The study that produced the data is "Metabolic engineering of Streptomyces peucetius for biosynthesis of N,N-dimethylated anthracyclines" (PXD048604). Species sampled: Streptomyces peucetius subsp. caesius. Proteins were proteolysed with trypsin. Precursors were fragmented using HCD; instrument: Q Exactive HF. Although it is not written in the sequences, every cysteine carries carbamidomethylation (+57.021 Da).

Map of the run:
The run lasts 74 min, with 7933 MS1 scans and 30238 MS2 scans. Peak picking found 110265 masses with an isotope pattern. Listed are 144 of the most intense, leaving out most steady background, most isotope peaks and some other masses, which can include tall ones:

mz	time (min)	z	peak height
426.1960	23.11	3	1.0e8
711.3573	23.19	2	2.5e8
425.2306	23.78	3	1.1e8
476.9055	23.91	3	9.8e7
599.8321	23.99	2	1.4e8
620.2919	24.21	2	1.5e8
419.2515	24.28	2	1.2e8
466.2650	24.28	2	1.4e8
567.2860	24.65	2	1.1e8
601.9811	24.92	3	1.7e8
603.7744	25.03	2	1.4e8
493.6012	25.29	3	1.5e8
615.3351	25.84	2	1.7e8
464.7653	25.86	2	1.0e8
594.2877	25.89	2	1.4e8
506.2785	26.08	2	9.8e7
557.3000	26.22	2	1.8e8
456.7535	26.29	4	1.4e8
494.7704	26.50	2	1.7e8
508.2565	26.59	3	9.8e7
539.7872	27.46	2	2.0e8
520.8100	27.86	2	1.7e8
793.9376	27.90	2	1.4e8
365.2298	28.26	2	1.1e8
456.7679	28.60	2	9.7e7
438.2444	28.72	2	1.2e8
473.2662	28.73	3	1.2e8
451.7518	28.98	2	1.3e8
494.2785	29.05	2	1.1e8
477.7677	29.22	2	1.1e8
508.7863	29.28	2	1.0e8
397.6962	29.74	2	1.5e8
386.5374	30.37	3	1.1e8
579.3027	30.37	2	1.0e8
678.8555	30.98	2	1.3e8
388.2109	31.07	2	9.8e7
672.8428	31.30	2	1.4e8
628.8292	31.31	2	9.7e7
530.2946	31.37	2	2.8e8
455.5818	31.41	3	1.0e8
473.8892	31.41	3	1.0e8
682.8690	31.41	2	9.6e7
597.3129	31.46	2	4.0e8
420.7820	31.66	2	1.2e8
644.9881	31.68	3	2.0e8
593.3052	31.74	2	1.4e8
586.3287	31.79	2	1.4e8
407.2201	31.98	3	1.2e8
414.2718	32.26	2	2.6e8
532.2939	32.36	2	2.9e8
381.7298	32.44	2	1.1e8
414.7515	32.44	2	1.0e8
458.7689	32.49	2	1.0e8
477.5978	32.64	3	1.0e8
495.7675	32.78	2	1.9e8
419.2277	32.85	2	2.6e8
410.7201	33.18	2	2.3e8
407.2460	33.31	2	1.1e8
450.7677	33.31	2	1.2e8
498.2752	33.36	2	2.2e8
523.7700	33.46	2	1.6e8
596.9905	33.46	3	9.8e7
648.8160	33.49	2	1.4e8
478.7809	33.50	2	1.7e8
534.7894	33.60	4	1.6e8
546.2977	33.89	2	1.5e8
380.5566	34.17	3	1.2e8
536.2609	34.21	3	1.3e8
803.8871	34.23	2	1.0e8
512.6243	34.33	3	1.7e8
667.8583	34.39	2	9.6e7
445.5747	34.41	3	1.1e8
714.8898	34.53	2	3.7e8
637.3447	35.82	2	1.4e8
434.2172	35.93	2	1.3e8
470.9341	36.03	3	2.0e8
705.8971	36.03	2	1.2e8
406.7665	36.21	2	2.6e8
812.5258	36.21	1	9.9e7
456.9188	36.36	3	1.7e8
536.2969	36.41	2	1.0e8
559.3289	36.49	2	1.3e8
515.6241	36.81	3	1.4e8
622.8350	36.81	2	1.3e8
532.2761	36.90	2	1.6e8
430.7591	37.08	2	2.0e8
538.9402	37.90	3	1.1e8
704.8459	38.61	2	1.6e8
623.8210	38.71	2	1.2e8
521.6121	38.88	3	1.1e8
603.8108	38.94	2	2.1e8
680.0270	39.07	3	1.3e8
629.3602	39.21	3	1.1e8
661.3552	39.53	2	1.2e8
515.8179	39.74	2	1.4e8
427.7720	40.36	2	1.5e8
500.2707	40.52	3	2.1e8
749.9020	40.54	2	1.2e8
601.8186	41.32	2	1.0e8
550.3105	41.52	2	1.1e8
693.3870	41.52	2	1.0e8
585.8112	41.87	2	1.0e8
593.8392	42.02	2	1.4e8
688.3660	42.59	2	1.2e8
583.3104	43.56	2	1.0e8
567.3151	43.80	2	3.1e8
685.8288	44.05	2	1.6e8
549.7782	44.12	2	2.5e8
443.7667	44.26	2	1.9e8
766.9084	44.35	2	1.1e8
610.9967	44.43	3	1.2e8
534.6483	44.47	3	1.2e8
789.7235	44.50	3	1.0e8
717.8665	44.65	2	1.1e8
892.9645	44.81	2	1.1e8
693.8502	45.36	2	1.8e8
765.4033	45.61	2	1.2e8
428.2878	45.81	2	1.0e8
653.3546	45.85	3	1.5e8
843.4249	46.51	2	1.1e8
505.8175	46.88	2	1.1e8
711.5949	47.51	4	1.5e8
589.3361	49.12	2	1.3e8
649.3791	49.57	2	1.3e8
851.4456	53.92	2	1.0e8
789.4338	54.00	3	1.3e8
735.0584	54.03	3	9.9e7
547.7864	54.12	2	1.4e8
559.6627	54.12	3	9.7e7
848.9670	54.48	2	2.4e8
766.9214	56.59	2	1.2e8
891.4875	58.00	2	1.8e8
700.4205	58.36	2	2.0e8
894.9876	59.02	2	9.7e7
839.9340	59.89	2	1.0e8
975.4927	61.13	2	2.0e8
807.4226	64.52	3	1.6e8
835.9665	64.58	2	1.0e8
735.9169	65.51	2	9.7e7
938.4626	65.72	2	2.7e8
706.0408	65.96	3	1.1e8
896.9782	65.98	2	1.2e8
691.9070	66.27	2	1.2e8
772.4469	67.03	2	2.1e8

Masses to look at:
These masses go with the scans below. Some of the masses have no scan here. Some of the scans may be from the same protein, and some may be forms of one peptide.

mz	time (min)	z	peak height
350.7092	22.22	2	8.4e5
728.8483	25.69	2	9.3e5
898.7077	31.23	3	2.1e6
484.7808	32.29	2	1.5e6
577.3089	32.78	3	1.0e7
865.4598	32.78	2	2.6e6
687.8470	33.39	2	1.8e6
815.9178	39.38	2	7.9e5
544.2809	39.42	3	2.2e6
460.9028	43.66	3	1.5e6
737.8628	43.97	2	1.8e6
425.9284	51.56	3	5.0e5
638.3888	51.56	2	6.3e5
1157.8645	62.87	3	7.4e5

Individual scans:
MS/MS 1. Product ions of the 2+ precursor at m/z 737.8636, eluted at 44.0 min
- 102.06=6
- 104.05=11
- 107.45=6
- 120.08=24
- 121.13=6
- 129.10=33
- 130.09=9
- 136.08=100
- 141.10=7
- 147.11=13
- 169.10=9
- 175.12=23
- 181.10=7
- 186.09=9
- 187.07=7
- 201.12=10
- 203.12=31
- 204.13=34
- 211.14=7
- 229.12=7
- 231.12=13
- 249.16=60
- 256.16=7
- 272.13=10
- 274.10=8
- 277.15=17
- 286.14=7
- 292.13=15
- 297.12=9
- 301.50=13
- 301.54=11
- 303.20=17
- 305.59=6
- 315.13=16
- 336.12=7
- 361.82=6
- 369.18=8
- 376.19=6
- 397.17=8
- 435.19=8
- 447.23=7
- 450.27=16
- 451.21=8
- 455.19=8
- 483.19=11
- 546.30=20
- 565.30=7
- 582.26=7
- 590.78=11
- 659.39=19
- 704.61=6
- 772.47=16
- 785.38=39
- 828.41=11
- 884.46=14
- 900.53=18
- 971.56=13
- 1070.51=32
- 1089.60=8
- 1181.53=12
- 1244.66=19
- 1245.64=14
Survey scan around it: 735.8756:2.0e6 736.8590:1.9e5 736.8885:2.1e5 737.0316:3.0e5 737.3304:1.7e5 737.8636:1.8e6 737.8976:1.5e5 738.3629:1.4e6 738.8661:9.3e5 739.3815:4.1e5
Peaks accounted for: imm. E (102.06) | imm. F (120.08) | y1-H2O (129.10) | y1-NH3 (130.09) | imm. Y (136.08) | y1 (147.11) | int QG (186.09) | int GE (187.07) | int EV-CO (201.12) | y2 (204.13) | int EV (229.12) | a2 (249.16) | b2 (277.15) | int GEV (286.14) | int YQ (292.13) | int QGE-H2O (297.12) | y3 (303.20) | int QGE (315.13) | int GYD (336.12) | int VGYD (435.19) | y4 (450.27) | int GYDF (483.19) | y5 (565.30) | y11-H2O^2 (590.78) | y7 (785.38) | y8 (884.46) | y10 (1070.51)
Candidate peptides:
1. LYQGEVGYDFVGK	99%

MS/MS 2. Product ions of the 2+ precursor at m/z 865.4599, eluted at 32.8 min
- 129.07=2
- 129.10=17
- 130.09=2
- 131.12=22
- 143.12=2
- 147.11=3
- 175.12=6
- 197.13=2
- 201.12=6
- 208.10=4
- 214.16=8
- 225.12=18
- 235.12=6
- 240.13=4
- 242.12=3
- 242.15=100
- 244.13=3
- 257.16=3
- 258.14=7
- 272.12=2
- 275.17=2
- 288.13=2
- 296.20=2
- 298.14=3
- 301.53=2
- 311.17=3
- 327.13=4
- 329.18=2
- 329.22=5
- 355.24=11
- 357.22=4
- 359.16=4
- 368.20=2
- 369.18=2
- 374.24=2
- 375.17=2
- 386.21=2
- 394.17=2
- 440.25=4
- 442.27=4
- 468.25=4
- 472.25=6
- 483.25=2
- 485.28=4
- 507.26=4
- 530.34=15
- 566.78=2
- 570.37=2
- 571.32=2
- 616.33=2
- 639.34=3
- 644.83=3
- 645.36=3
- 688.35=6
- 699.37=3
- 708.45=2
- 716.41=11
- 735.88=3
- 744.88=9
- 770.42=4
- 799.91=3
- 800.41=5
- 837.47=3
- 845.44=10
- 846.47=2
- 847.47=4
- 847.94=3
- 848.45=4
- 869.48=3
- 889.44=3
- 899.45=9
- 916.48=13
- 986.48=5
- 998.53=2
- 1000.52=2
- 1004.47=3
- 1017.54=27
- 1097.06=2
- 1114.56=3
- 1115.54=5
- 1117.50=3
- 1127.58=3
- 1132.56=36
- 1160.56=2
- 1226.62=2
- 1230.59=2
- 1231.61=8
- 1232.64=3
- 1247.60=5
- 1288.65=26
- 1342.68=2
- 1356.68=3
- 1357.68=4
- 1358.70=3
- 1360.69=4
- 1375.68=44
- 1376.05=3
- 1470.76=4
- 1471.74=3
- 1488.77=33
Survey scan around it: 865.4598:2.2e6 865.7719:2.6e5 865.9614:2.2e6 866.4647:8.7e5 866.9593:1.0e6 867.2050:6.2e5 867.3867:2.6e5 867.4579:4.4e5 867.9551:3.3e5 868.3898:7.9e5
Peaks accounted for: y1-H2O (129.10) | y1-NH3 (130.09) | y1 (147.11) | int IS (201.12) | a2 (214.16) | b2-NH3 (225.12) | b2 (242.15) | int SGV (244.13) | y2-H2O (257.16) | y2-NH3 (258.14) | int GVD (272.12) | y2 (275.17) | int QIS-H2O (311.17) | int QIS (329.18) | b3 (355.24) | y3-NH3 (357.22) | int SGVD (359.16) | y3 (374.24) | int QISG (386.21) | b4 (442.27) | y4 (530.34) | y10^2 (566.78) | y12^2 (644.83) | y13^2 (688.35) | y6-NH3 (699.37) | y6 (716.41) | y14-H2O^2 (735.88) | y14^2 (744.88) | y15-H2O^2 (799.91) | y15-H2O^2 iso1 (800.41) | y7 (845.44) | y8-NH3 (899.45) | y8 (916.48) | y9-NH3 (1000.52) | y9 (1017.54) | y10-H2O (1114.56) | y10-NH3 (1115.54) | y10 (1132.56) | y12 (1288.65) | b13 (1356.68) | y13-H2O (1357.68) | y13 (1375.68) | y14-H2O (1470.76) | y14-NH3 (1471.74) | y14 (1488.77)
Candidate peptides:
1. IQISGVDTAEADRVQK	99%

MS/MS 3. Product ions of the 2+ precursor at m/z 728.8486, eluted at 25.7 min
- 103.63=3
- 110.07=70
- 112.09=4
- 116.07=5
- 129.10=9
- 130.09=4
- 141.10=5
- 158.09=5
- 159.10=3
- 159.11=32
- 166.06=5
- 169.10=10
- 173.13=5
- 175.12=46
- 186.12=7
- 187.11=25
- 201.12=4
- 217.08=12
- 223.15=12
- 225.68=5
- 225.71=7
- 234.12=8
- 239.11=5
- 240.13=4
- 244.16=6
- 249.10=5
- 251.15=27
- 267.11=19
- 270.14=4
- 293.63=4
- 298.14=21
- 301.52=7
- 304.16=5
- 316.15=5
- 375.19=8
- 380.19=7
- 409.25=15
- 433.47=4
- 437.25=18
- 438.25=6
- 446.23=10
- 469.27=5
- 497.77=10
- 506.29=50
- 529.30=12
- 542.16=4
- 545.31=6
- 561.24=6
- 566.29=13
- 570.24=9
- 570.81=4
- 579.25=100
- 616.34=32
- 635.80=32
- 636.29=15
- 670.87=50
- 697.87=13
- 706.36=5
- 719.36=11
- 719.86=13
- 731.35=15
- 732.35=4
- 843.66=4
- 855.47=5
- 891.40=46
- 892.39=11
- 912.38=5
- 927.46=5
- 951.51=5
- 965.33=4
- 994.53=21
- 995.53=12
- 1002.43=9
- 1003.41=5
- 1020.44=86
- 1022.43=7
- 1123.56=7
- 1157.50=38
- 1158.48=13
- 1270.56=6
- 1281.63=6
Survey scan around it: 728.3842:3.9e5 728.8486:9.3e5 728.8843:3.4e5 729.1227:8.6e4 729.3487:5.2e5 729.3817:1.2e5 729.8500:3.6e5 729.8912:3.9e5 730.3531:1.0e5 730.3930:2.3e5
Peaks accounted for: imm. H (110.07) | imm. R-NH3 (112.09) | y1-NH3 (158.09) | a2 (159.11) | b2-H2O (169.10) | y1 (175.12) | b2 (187.11) | int LH-CO (223.15) | int HE-CO (239.11) | int HE-H2O (249.10) | int LH (251.15) | int HE (267.11) | y2 (304.16) | y3 (375.19) | int LHE (380.19) | a4 (409.25) | b4 (437.25) | y4 (446.23) | y5 (545.31) | b5 (566.29) | y10-H2O^2 (570.24) | y10^2 (579.25) | y6 (616.34) | y11^2 (635.80) | y7 (731.35) | y8 (891.40) | b8 (912.38) | y9-H2O (1002.43) | y9-NH3 (1003.41) | y9 (1020.44) | y10 (1157.50) | y11 (1270.56)
Candidate peptides:
1. SVLHECDAVAAER	99%

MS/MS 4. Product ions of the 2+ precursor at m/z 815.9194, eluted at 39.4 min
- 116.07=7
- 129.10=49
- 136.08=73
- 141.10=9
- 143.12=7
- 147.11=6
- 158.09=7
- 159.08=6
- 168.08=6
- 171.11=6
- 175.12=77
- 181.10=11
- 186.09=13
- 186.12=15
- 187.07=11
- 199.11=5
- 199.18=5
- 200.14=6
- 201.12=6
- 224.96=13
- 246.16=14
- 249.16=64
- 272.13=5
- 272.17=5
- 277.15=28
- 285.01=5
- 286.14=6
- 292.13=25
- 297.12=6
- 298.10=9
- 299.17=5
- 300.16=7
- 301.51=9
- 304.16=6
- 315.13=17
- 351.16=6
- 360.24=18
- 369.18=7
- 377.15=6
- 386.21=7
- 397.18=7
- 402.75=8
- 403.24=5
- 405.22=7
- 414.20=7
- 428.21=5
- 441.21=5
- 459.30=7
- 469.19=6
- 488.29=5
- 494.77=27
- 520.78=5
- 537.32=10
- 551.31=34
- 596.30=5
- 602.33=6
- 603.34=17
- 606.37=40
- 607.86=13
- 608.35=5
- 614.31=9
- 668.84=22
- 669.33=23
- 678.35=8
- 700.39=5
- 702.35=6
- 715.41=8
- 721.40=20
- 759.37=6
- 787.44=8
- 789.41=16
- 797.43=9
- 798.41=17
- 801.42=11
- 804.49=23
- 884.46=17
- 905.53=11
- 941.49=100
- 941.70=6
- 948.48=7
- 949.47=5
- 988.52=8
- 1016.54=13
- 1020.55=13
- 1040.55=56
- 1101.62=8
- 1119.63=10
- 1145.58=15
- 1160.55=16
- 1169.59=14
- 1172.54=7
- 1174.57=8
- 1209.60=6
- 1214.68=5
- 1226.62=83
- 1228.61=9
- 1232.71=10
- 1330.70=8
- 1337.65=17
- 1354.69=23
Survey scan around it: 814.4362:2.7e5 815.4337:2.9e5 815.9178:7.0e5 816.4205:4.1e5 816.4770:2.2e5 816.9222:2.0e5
Compared with scan 1, the neutral mass is about 156.11 Da heavier. Shared peaks include that scan's b2. Moved by the same mass: scan 1's y2 to 360.24 (y3 here), y3 to 459.30 (y4 here), y4 to 606.37 (y5 here), y5 to 721.40 (y6 here), y7 to 941.49 (y8 here).
Peaks accounted for: imm. Y (136.08) | y1-NH3 (158.09) | int GE-CO (159.08) | y1 (175.12) | int QG (186.09) | int GK (186.12) | int GE (187.07) | a2 (249.16) | b2 (277.15) | int GEV (286.14) | int YQ (292.13) | int QGE-H2O (297.12) | int QGE (315.13) | y3 (360.24) | b3 (405.22) | int QGEV (414.20) | y4 (459.30) | y9^2 (520.78) | y5 (606.37) | y12-H2O^2 (668.84) | y12-NH3^2 (669.33) | y6 (721.40) | y13^2 (759.37) | y7 (884.46) | y8 (941.49) | y9 (1040.55) | y10 (1169.59) | b10 (1172.54) | y11-NH3 (1209.60) | y11 (1226.62) | y12-NH3 (1337.65) | y12 (1354.69)
Candidate peptides:
1. LYQGEVGYDFVGKR	99%

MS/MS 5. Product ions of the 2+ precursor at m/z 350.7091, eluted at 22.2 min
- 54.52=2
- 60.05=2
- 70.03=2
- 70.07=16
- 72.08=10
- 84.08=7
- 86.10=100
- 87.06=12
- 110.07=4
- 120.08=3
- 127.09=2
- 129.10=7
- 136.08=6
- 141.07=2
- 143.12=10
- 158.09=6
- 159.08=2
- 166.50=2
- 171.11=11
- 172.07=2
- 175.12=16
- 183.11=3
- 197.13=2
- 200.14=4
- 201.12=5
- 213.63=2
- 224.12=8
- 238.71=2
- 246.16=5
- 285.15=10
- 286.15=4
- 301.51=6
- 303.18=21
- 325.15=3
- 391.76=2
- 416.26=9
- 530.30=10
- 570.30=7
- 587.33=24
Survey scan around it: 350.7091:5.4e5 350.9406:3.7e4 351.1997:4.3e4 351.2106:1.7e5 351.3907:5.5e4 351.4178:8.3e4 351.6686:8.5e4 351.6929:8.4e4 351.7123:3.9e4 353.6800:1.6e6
Peaks accounted for: imm. L/I (86.10) | imm. N (87.06) | a2 (143.12) | y1-NH3 (158.09) | b2 (171.11) | int GN (172.07) | y1 (175.12) | y2 (246.16) | b3 (285.15) | y3-NH3 (286.15) | y3 (303.18) | y4 (416.26) | y5 (530.30) | y6-NH3 (570.30) | y6 (587.33)
Candidate peptides:
1. LGNLGAR	99%

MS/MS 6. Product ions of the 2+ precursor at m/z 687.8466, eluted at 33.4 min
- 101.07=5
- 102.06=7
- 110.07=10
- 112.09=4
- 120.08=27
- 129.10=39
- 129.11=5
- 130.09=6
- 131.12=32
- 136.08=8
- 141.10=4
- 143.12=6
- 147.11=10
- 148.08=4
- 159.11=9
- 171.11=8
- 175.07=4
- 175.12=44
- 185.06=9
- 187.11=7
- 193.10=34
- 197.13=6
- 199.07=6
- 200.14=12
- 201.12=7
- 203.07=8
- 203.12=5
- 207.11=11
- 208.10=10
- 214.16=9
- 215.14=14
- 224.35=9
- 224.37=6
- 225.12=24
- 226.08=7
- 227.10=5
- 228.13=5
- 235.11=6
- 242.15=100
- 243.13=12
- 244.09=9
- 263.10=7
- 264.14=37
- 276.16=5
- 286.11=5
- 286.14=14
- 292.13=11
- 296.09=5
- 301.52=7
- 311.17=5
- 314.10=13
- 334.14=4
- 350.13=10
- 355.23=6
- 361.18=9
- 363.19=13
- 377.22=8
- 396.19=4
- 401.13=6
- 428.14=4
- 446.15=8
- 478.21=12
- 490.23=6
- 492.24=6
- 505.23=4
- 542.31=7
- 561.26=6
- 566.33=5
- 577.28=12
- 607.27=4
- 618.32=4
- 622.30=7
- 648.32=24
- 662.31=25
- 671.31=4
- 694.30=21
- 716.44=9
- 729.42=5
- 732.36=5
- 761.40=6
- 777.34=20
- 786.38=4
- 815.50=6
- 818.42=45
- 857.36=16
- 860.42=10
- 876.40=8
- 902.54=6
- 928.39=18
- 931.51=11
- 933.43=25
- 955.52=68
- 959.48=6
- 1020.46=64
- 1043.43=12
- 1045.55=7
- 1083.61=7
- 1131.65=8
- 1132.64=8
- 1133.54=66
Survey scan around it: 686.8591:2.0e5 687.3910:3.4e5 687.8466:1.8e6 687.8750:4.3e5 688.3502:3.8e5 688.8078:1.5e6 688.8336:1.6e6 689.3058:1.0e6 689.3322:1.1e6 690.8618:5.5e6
Compared with scan 2, this peptide measures about 355.23 Da lighter. Shared peaks include scan 2's b2 and b3. Moved by the same mass: that scan's y4 to 175.12 (y1 here), y6 to 361.18 (y3 here), y7 to 490.23 (y4 here), y8 to 561.26 (y5 here), y9 to 662.31 (y6 here).
Peaks accounted for: imm. Q (101.07) | imm. E (102.06) | imm. R-NH3 (112.09) | imm. R (129.11) | y1 (175.12) | a2 (214.16) | b2-NH3 (225.12) | b2 (242.15) | b3 (355.23) | y3 (361.18) | y4 (490.23) | y5 (561.26) | y12-H2O^2 (622.30) | y6 (662.31) | y7 (777.34) | y8 (876.40) | y9 (933.43) | y10 (1020.46) | y11 (1133.54)
Candidate peptides:
1. IQISGVDTAEADR	99%

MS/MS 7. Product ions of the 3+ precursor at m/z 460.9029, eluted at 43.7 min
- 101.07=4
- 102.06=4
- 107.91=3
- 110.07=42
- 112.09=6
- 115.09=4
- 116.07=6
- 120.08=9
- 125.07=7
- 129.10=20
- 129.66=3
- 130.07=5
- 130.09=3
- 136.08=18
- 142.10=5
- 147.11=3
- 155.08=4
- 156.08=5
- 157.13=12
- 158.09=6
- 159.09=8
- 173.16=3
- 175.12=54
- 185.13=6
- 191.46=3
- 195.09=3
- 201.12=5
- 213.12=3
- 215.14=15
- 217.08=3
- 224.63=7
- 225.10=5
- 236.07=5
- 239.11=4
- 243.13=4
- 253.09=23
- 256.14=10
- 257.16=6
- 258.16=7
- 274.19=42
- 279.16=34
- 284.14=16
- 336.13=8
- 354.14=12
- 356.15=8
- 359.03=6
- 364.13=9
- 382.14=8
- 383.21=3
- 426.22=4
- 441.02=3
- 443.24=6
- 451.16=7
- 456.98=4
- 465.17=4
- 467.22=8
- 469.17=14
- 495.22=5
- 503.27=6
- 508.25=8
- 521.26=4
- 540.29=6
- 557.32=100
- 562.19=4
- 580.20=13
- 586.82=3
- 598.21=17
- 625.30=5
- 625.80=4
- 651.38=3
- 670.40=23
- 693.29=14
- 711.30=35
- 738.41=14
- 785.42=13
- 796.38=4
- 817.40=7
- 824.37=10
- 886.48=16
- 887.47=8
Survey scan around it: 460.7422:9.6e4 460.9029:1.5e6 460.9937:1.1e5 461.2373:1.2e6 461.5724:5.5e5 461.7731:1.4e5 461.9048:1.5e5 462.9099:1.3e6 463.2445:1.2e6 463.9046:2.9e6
Peaks accounted for: imm. E (102.06) | imm. H (110.07) | imm. R-NH3 (112.09) | y1-NH3 (158.09) | imm. W (159.09) | y1 (175.12) | a2 (215.14) | int TD (217.08) | int DH-CO (225.10) | int HT (239.11) | b2 (243.13) | int DH (253.09) | int PW-CO (256.14) | y2-NH3 (257.16) | y2 (274.19) | y4^2 (279.16) | int PW (284.14) | int DHT-H2O (336.13) | int DHT (354.14) | b6^2 (356.15) | int EDH-H2O (364.13) | int EDH (382.14) | y3-NH3 (443.24) | a4 (467.22) | int DHTD (469.17) | b4 (495.22) | y8-H2O^2 (503.27) | y4-NH3 (540.29) | y4 (557.32) | y10-H2O^2 (625.30) | y10-NH3^2 (625.80) | y5 (670.40) | b6-H2O (693.29) | b6 (711.30) | y6 (785.42) | b7 (824.37) | y7 (886.48)
Candidate peptides:
1. LEDHTDLPWVR	99%

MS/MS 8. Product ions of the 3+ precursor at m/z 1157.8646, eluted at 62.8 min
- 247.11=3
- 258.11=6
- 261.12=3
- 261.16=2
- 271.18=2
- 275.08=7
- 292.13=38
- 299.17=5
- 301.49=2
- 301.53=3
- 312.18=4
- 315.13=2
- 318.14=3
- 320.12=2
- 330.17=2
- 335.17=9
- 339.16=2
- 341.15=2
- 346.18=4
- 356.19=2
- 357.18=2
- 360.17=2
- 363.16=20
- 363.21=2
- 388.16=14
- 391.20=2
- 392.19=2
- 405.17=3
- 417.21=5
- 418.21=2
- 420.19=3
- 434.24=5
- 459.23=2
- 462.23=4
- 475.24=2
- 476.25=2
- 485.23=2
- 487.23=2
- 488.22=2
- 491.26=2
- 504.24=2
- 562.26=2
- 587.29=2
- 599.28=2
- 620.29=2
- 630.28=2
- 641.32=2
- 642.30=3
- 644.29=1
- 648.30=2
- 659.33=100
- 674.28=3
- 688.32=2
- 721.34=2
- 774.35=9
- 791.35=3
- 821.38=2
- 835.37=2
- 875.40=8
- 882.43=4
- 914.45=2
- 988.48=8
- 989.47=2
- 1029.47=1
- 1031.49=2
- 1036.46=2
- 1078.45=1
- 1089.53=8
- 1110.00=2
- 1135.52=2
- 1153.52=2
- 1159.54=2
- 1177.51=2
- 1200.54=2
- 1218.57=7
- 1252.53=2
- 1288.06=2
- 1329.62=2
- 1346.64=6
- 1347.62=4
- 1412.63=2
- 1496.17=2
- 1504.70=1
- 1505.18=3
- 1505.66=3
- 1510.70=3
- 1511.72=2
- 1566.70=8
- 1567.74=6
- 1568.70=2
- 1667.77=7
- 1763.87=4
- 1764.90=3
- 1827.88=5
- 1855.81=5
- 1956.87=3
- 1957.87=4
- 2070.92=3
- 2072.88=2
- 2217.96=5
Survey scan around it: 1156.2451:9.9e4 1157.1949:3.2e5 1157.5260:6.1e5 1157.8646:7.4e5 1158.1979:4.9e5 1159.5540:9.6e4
Peaks accounted for: int QE (258.11) | b3 (292.13) | y2 (312.18) | y5^2 (330.17) | a4 (335.17) | b4 (363.16) | int FGEA (405.17) | int FNTG (420.19) | a5 (434.24) | b5 (462.23) | y3 (475.24) | y4 (562.26) | b7-H2O (630.28) | y5-H2O (641.32) | y5-NH3 (642.30) | b7 (648.30) | y5 (659.33) | y6 (774.35) | y7 (875.40) | y8 (988.48) | y9 (1089.53) | b12-H2O (1135.52) | b12 (1153.52) | y10 (1218.57) | y11-NH3 (1329.62) | y11 (1346.64) | y27-NH3^2 (1496.17) | y13 (1566.70) | y14 (1667.77) | y16 (1855.81) | y17 (1956.87) | y17 iso1 (1957.87) | y18 (2070.92) | y19 (2217.96)
Candidate peptides:
1. AYGAVGETFGEAVFNTGMTGYQETLTDPSYHR as its M+2 isotope	80%
2. AYGAVGETFGEAVFN[Deamidated]TGMTGYQETLTDPSYHR as its M+1 isotope	15%

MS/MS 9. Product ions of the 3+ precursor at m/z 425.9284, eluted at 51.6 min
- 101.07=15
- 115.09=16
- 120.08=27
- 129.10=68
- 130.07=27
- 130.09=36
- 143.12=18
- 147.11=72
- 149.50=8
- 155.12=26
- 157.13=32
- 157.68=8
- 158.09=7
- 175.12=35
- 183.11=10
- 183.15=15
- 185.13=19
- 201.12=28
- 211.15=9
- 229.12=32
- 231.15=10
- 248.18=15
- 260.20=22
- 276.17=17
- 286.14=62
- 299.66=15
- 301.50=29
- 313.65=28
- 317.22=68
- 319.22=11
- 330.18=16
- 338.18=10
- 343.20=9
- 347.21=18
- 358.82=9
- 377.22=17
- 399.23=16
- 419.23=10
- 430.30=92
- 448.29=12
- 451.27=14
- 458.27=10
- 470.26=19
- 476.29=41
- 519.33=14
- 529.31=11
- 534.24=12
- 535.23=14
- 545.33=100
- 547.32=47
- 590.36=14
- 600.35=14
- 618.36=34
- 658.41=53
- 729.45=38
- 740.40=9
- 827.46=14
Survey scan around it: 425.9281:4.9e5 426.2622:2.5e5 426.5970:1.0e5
Peaks accounted for: imm. F (120.08) | y1-H2O (129.10) | y1-NH3 (130.09) | y1 (147.11) | int AL-CO (157.13) | int TV-H2O (183.11) | int AL (185.13) | int TV (201.12) | int LD (229.12) | a2 (248.18) | y2 (260.20) | b2 (276.17) | int DLG (286.14) | y3 (317.22) | int TVAA (343.20) | b3 (377.22) | int LDLG (399.23) | int FTVA (419.23) | y4 (430.30) | a4 (448.29) | b4-H2O (458.27) | b4 (476.29) | a5 (519.33) | b5-H2O (529.31) | y5 (545.33) | b5 (547.32) | a6 (590.36) | b6-H2O (600.35) | b6 (618.36) | y6 (658.41) | y7 (729.45)
Candidate peptides:
1. KFTVAALDLGIK	99%

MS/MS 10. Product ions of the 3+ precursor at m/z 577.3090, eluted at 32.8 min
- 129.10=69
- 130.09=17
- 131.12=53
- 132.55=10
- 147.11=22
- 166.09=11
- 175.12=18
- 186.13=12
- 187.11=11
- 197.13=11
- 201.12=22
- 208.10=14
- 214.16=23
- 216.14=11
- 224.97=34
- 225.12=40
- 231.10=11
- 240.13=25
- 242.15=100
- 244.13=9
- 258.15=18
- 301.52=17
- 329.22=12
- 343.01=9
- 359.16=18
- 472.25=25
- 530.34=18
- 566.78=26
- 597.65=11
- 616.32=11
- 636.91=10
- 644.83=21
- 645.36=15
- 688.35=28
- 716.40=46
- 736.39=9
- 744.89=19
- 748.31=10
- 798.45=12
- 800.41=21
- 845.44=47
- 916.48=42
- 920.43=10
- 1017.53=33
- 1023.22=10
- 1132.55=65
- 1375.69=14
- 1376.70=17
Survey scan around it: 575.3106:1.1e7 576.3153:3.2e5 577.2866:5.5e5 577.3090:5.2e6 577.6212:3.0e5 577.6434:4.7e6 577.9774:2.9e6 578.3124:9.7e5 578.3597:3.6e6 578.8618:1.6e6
Same neutral mass as scan 2, at another charge and at about the same time. Shared peaks include that scan's y8, y9, y10, y10^2, y12^2, y13, y13^2 and y14^2.
Peaks accounted for: y1-H2O (129.10) | y1-NH3 (130.09) | y1 (147.11) | int IS (201.12) | a2 (214.16) | b2-NH3 (225.12) | b2 (242.15) | y2-NH3 (258.15) | int SGVD (359.16) | y4 (530.34) | y10^2 (566.78) | y11^2 (616.32) | y12^2 (644.83) | y5 (645.36) | y13^2 (688.35) | y6 (716.40) | y14-NH3^2 (736.39) | y14^2 (744.89) | y15-NH3^2 (800.41) | y7 (845.44) | y8 (916.48) | y9 (1017.53) | y10 (1132.55) | y13 (1375.69) | y13 iso1 (1376.70)
Candidate peptides:
1. IQISGVDTAEADRVQK	99%

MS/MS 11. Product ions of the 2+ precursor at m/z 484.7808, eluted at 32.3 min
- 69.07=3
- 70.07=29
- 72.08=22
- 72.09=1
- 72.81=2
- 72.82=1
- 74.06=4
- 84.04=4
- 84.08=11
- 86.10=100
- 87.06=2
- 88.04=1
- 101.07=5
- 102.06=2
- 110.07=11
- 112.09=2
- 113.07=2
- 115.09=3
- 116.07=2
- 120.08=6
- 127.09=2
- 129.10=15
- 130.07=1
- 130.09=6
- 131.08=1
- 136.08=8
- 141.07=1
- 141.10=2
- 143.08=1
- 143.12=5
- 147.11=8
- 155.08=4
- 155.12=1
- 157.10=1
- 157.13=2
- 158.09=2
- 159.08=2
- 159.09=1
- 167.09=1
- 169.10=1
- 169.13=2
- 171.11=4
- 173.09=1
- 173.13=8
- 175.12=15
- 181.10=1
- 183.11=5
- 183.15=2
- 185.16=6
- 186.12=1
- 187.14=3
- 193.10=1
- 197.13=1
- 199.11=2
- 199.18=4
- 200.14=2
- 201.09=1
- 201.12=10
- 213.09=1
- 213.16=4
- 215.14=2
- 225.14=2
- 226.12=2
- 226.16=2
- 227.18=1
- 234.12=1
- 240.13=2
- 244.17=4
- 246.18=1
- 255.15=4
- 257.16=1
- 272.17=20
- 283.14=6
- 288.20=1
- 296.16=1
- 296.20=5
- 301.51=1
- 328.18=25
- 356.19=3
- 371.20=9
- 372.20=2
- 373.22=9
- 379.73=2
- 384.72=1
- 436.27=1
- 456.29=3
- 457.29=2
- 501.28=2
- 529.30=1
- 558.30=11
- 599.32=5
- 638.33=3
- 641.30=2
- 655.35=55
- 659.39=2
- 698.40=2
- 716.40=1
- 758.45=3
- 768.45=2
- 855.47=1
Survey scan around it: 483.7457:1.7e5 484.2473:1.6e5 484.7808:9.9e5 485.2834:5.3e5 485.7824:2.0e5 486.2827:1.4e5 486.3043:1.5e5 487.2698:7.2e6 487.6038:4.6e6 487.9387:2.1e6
Peaks accounted for: imm. P (70.07) | imm. T (74.06) | imm. Q-NH3 (84.04) | imm. L/I (86.10) | imm. Q (101.07) | imm. R-NH3 (112.09) | int PG-CO (127.09) | int PG (155.08) | y1-NH3 (158.09) | int PT-CO (171.11) | a2 (173.13) | y1 (175.12) | int PT-H2O (181.10) | b2-H2O (183.11) | int PT (199.11) | b2 (201.12) | int QP (226.12) | int PGQ (283.14) | b3-H2O (296.20) | y6^2 (328.18) | y3-NH3 (356.19) | y3 (373.22) | y7^2 (384.72) | y4 (501.28) | y5 (558.30) | y6-NH3 (638.33) | y6 (655.35) | y8 (855.47)
Candidate peptides:
1. LSIPGQPTR	95%

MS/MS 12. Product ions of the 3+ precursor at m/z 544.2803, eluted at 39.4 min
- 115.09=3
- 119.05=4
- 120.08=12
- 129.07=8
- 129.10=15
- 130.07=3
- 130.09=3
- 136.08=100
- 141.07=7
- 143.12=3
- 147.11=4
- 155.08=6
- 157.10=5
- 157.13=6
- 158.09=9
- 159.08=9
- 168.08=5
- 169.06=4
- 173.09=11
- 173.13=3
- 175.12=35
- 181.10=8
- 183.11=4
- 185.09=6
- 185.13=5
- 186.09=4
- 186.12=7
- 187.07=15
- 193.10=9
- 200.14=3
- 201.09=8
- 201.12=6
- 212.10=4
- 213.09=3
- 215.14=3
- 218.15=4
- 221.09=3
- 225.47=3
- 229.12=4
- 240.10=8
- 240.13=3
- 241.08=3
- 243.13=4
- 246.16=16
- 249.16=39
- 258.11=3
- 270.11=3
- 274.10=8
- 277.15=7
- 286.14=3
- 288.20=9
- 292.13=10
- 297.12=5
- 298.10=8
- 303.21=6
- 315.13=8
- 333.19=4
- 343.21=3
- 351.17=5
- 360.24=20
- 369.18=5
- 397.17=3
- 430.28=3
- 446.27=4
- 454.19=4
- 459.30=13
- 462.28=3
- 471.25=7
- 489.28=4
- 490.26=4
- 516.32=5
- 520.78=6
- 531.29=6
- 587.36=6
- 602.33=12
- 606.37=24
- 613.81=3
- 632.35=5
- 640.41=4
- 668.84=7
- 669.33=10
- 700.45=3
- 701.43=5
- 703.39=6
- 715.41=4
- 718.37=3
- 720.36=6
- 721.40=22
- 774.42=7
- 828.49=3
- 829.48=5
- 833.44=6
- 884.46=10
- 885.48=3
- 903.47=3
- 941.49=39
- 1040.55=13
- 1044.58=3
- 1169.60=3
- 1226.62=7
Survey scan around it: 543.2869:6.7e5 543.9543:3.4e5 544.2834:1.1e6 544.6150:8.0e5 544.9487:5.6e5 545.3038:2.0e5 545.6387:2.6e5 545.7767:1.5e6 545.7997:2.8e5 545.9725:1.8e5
The same neutral mass as scan 4, at another charge and at about the same time. Recurring here: scan 4's y5, y6, y7, y8, y9, y9^2, y10 and y11.
Peaks accounted for: imm. F (120.08) | int VG-CO (129.10) | imm. Y (136.08) | int VG (157.10) | y1-NH3 (158.09) | int GE-CO (159.08) | int GE-H2O (169.06) | y1 (175.12) | int QG (186.09) | int GK (186.12) | int GE (187.07) | int GY-CO (193.10) | int EV-CO (201.12) | int GY (221.09) | int EV (229.12) | a2 (249.16) | b2 (277.15) | int GEV (286.14) | int YQ (292.13) | int QGE-H2O (297.12) | y2 (303.21) | int QGE (315.13) | y3-NH3 (343.21) | y3 (360.24) | y4 (459.30) | y8^2 (471.25) | y9^2 (520.78) | y5 (606.37) | y11^2 (613.81) | y12-H2O^2 (668.84) | y12-NH3^2 (669.33) | y6-H2O (703.39) | y6 (721.40) | y7 (884.46) | y8 (941.49) | y9 (1040.55) | y10 (1169.60) | y11 (1226.62)
Candidate peptides:
1. LYQGEVGYDFVGKR	99%

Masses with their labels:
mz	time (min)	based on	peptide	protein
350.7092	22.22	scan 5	LGNLGAR	secF
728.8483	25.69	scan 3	SVLHECDAVAAER	-
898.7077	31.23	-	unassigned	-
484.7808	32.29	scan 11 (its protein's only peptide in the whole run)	LSIPGQPTR	opcA (rests on one peptide)
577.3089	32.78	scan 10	IQISGVDTAEADRVQK	secF
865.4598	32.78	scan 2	IQISGVDTAEADRVQK	secF
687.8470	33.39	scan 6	IQISGVDTAEADR	secF
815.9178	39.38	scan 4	LYQGEVGYDFVGKR	secF
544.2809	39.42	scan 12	LYQGEVGYDFVGKR	secF
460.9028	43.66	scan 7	LEDHTDLPWVR	-
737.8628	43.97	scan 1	LYQGEVGYDFVGK	secF
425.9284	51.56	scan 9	KFTVAALDLGIK	carA
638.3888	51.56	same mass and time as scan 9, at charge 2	KFTVAALDLGIK	carA
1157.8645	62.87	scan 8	AYGAVGETFGEAVFNTGMTGYQETLTDPSYHR as its M+2 isotope (uncertain)	carA

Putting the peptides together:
- Scans 1, 2, 4, 5, 6, 10 and 12: 5 peptides of Protein-export membrane protein SecF (secF, A0ABY6I2W2). These scans cover residues 4-24 and 95-110 of its 369 residues.
- Scans 8 and 9: 2 peptides of Carbamoyl phosphate synthase small chain (carA, A0ABY6I2T5). These scans cover residues 27-58 and 186-197 of its 378 residues.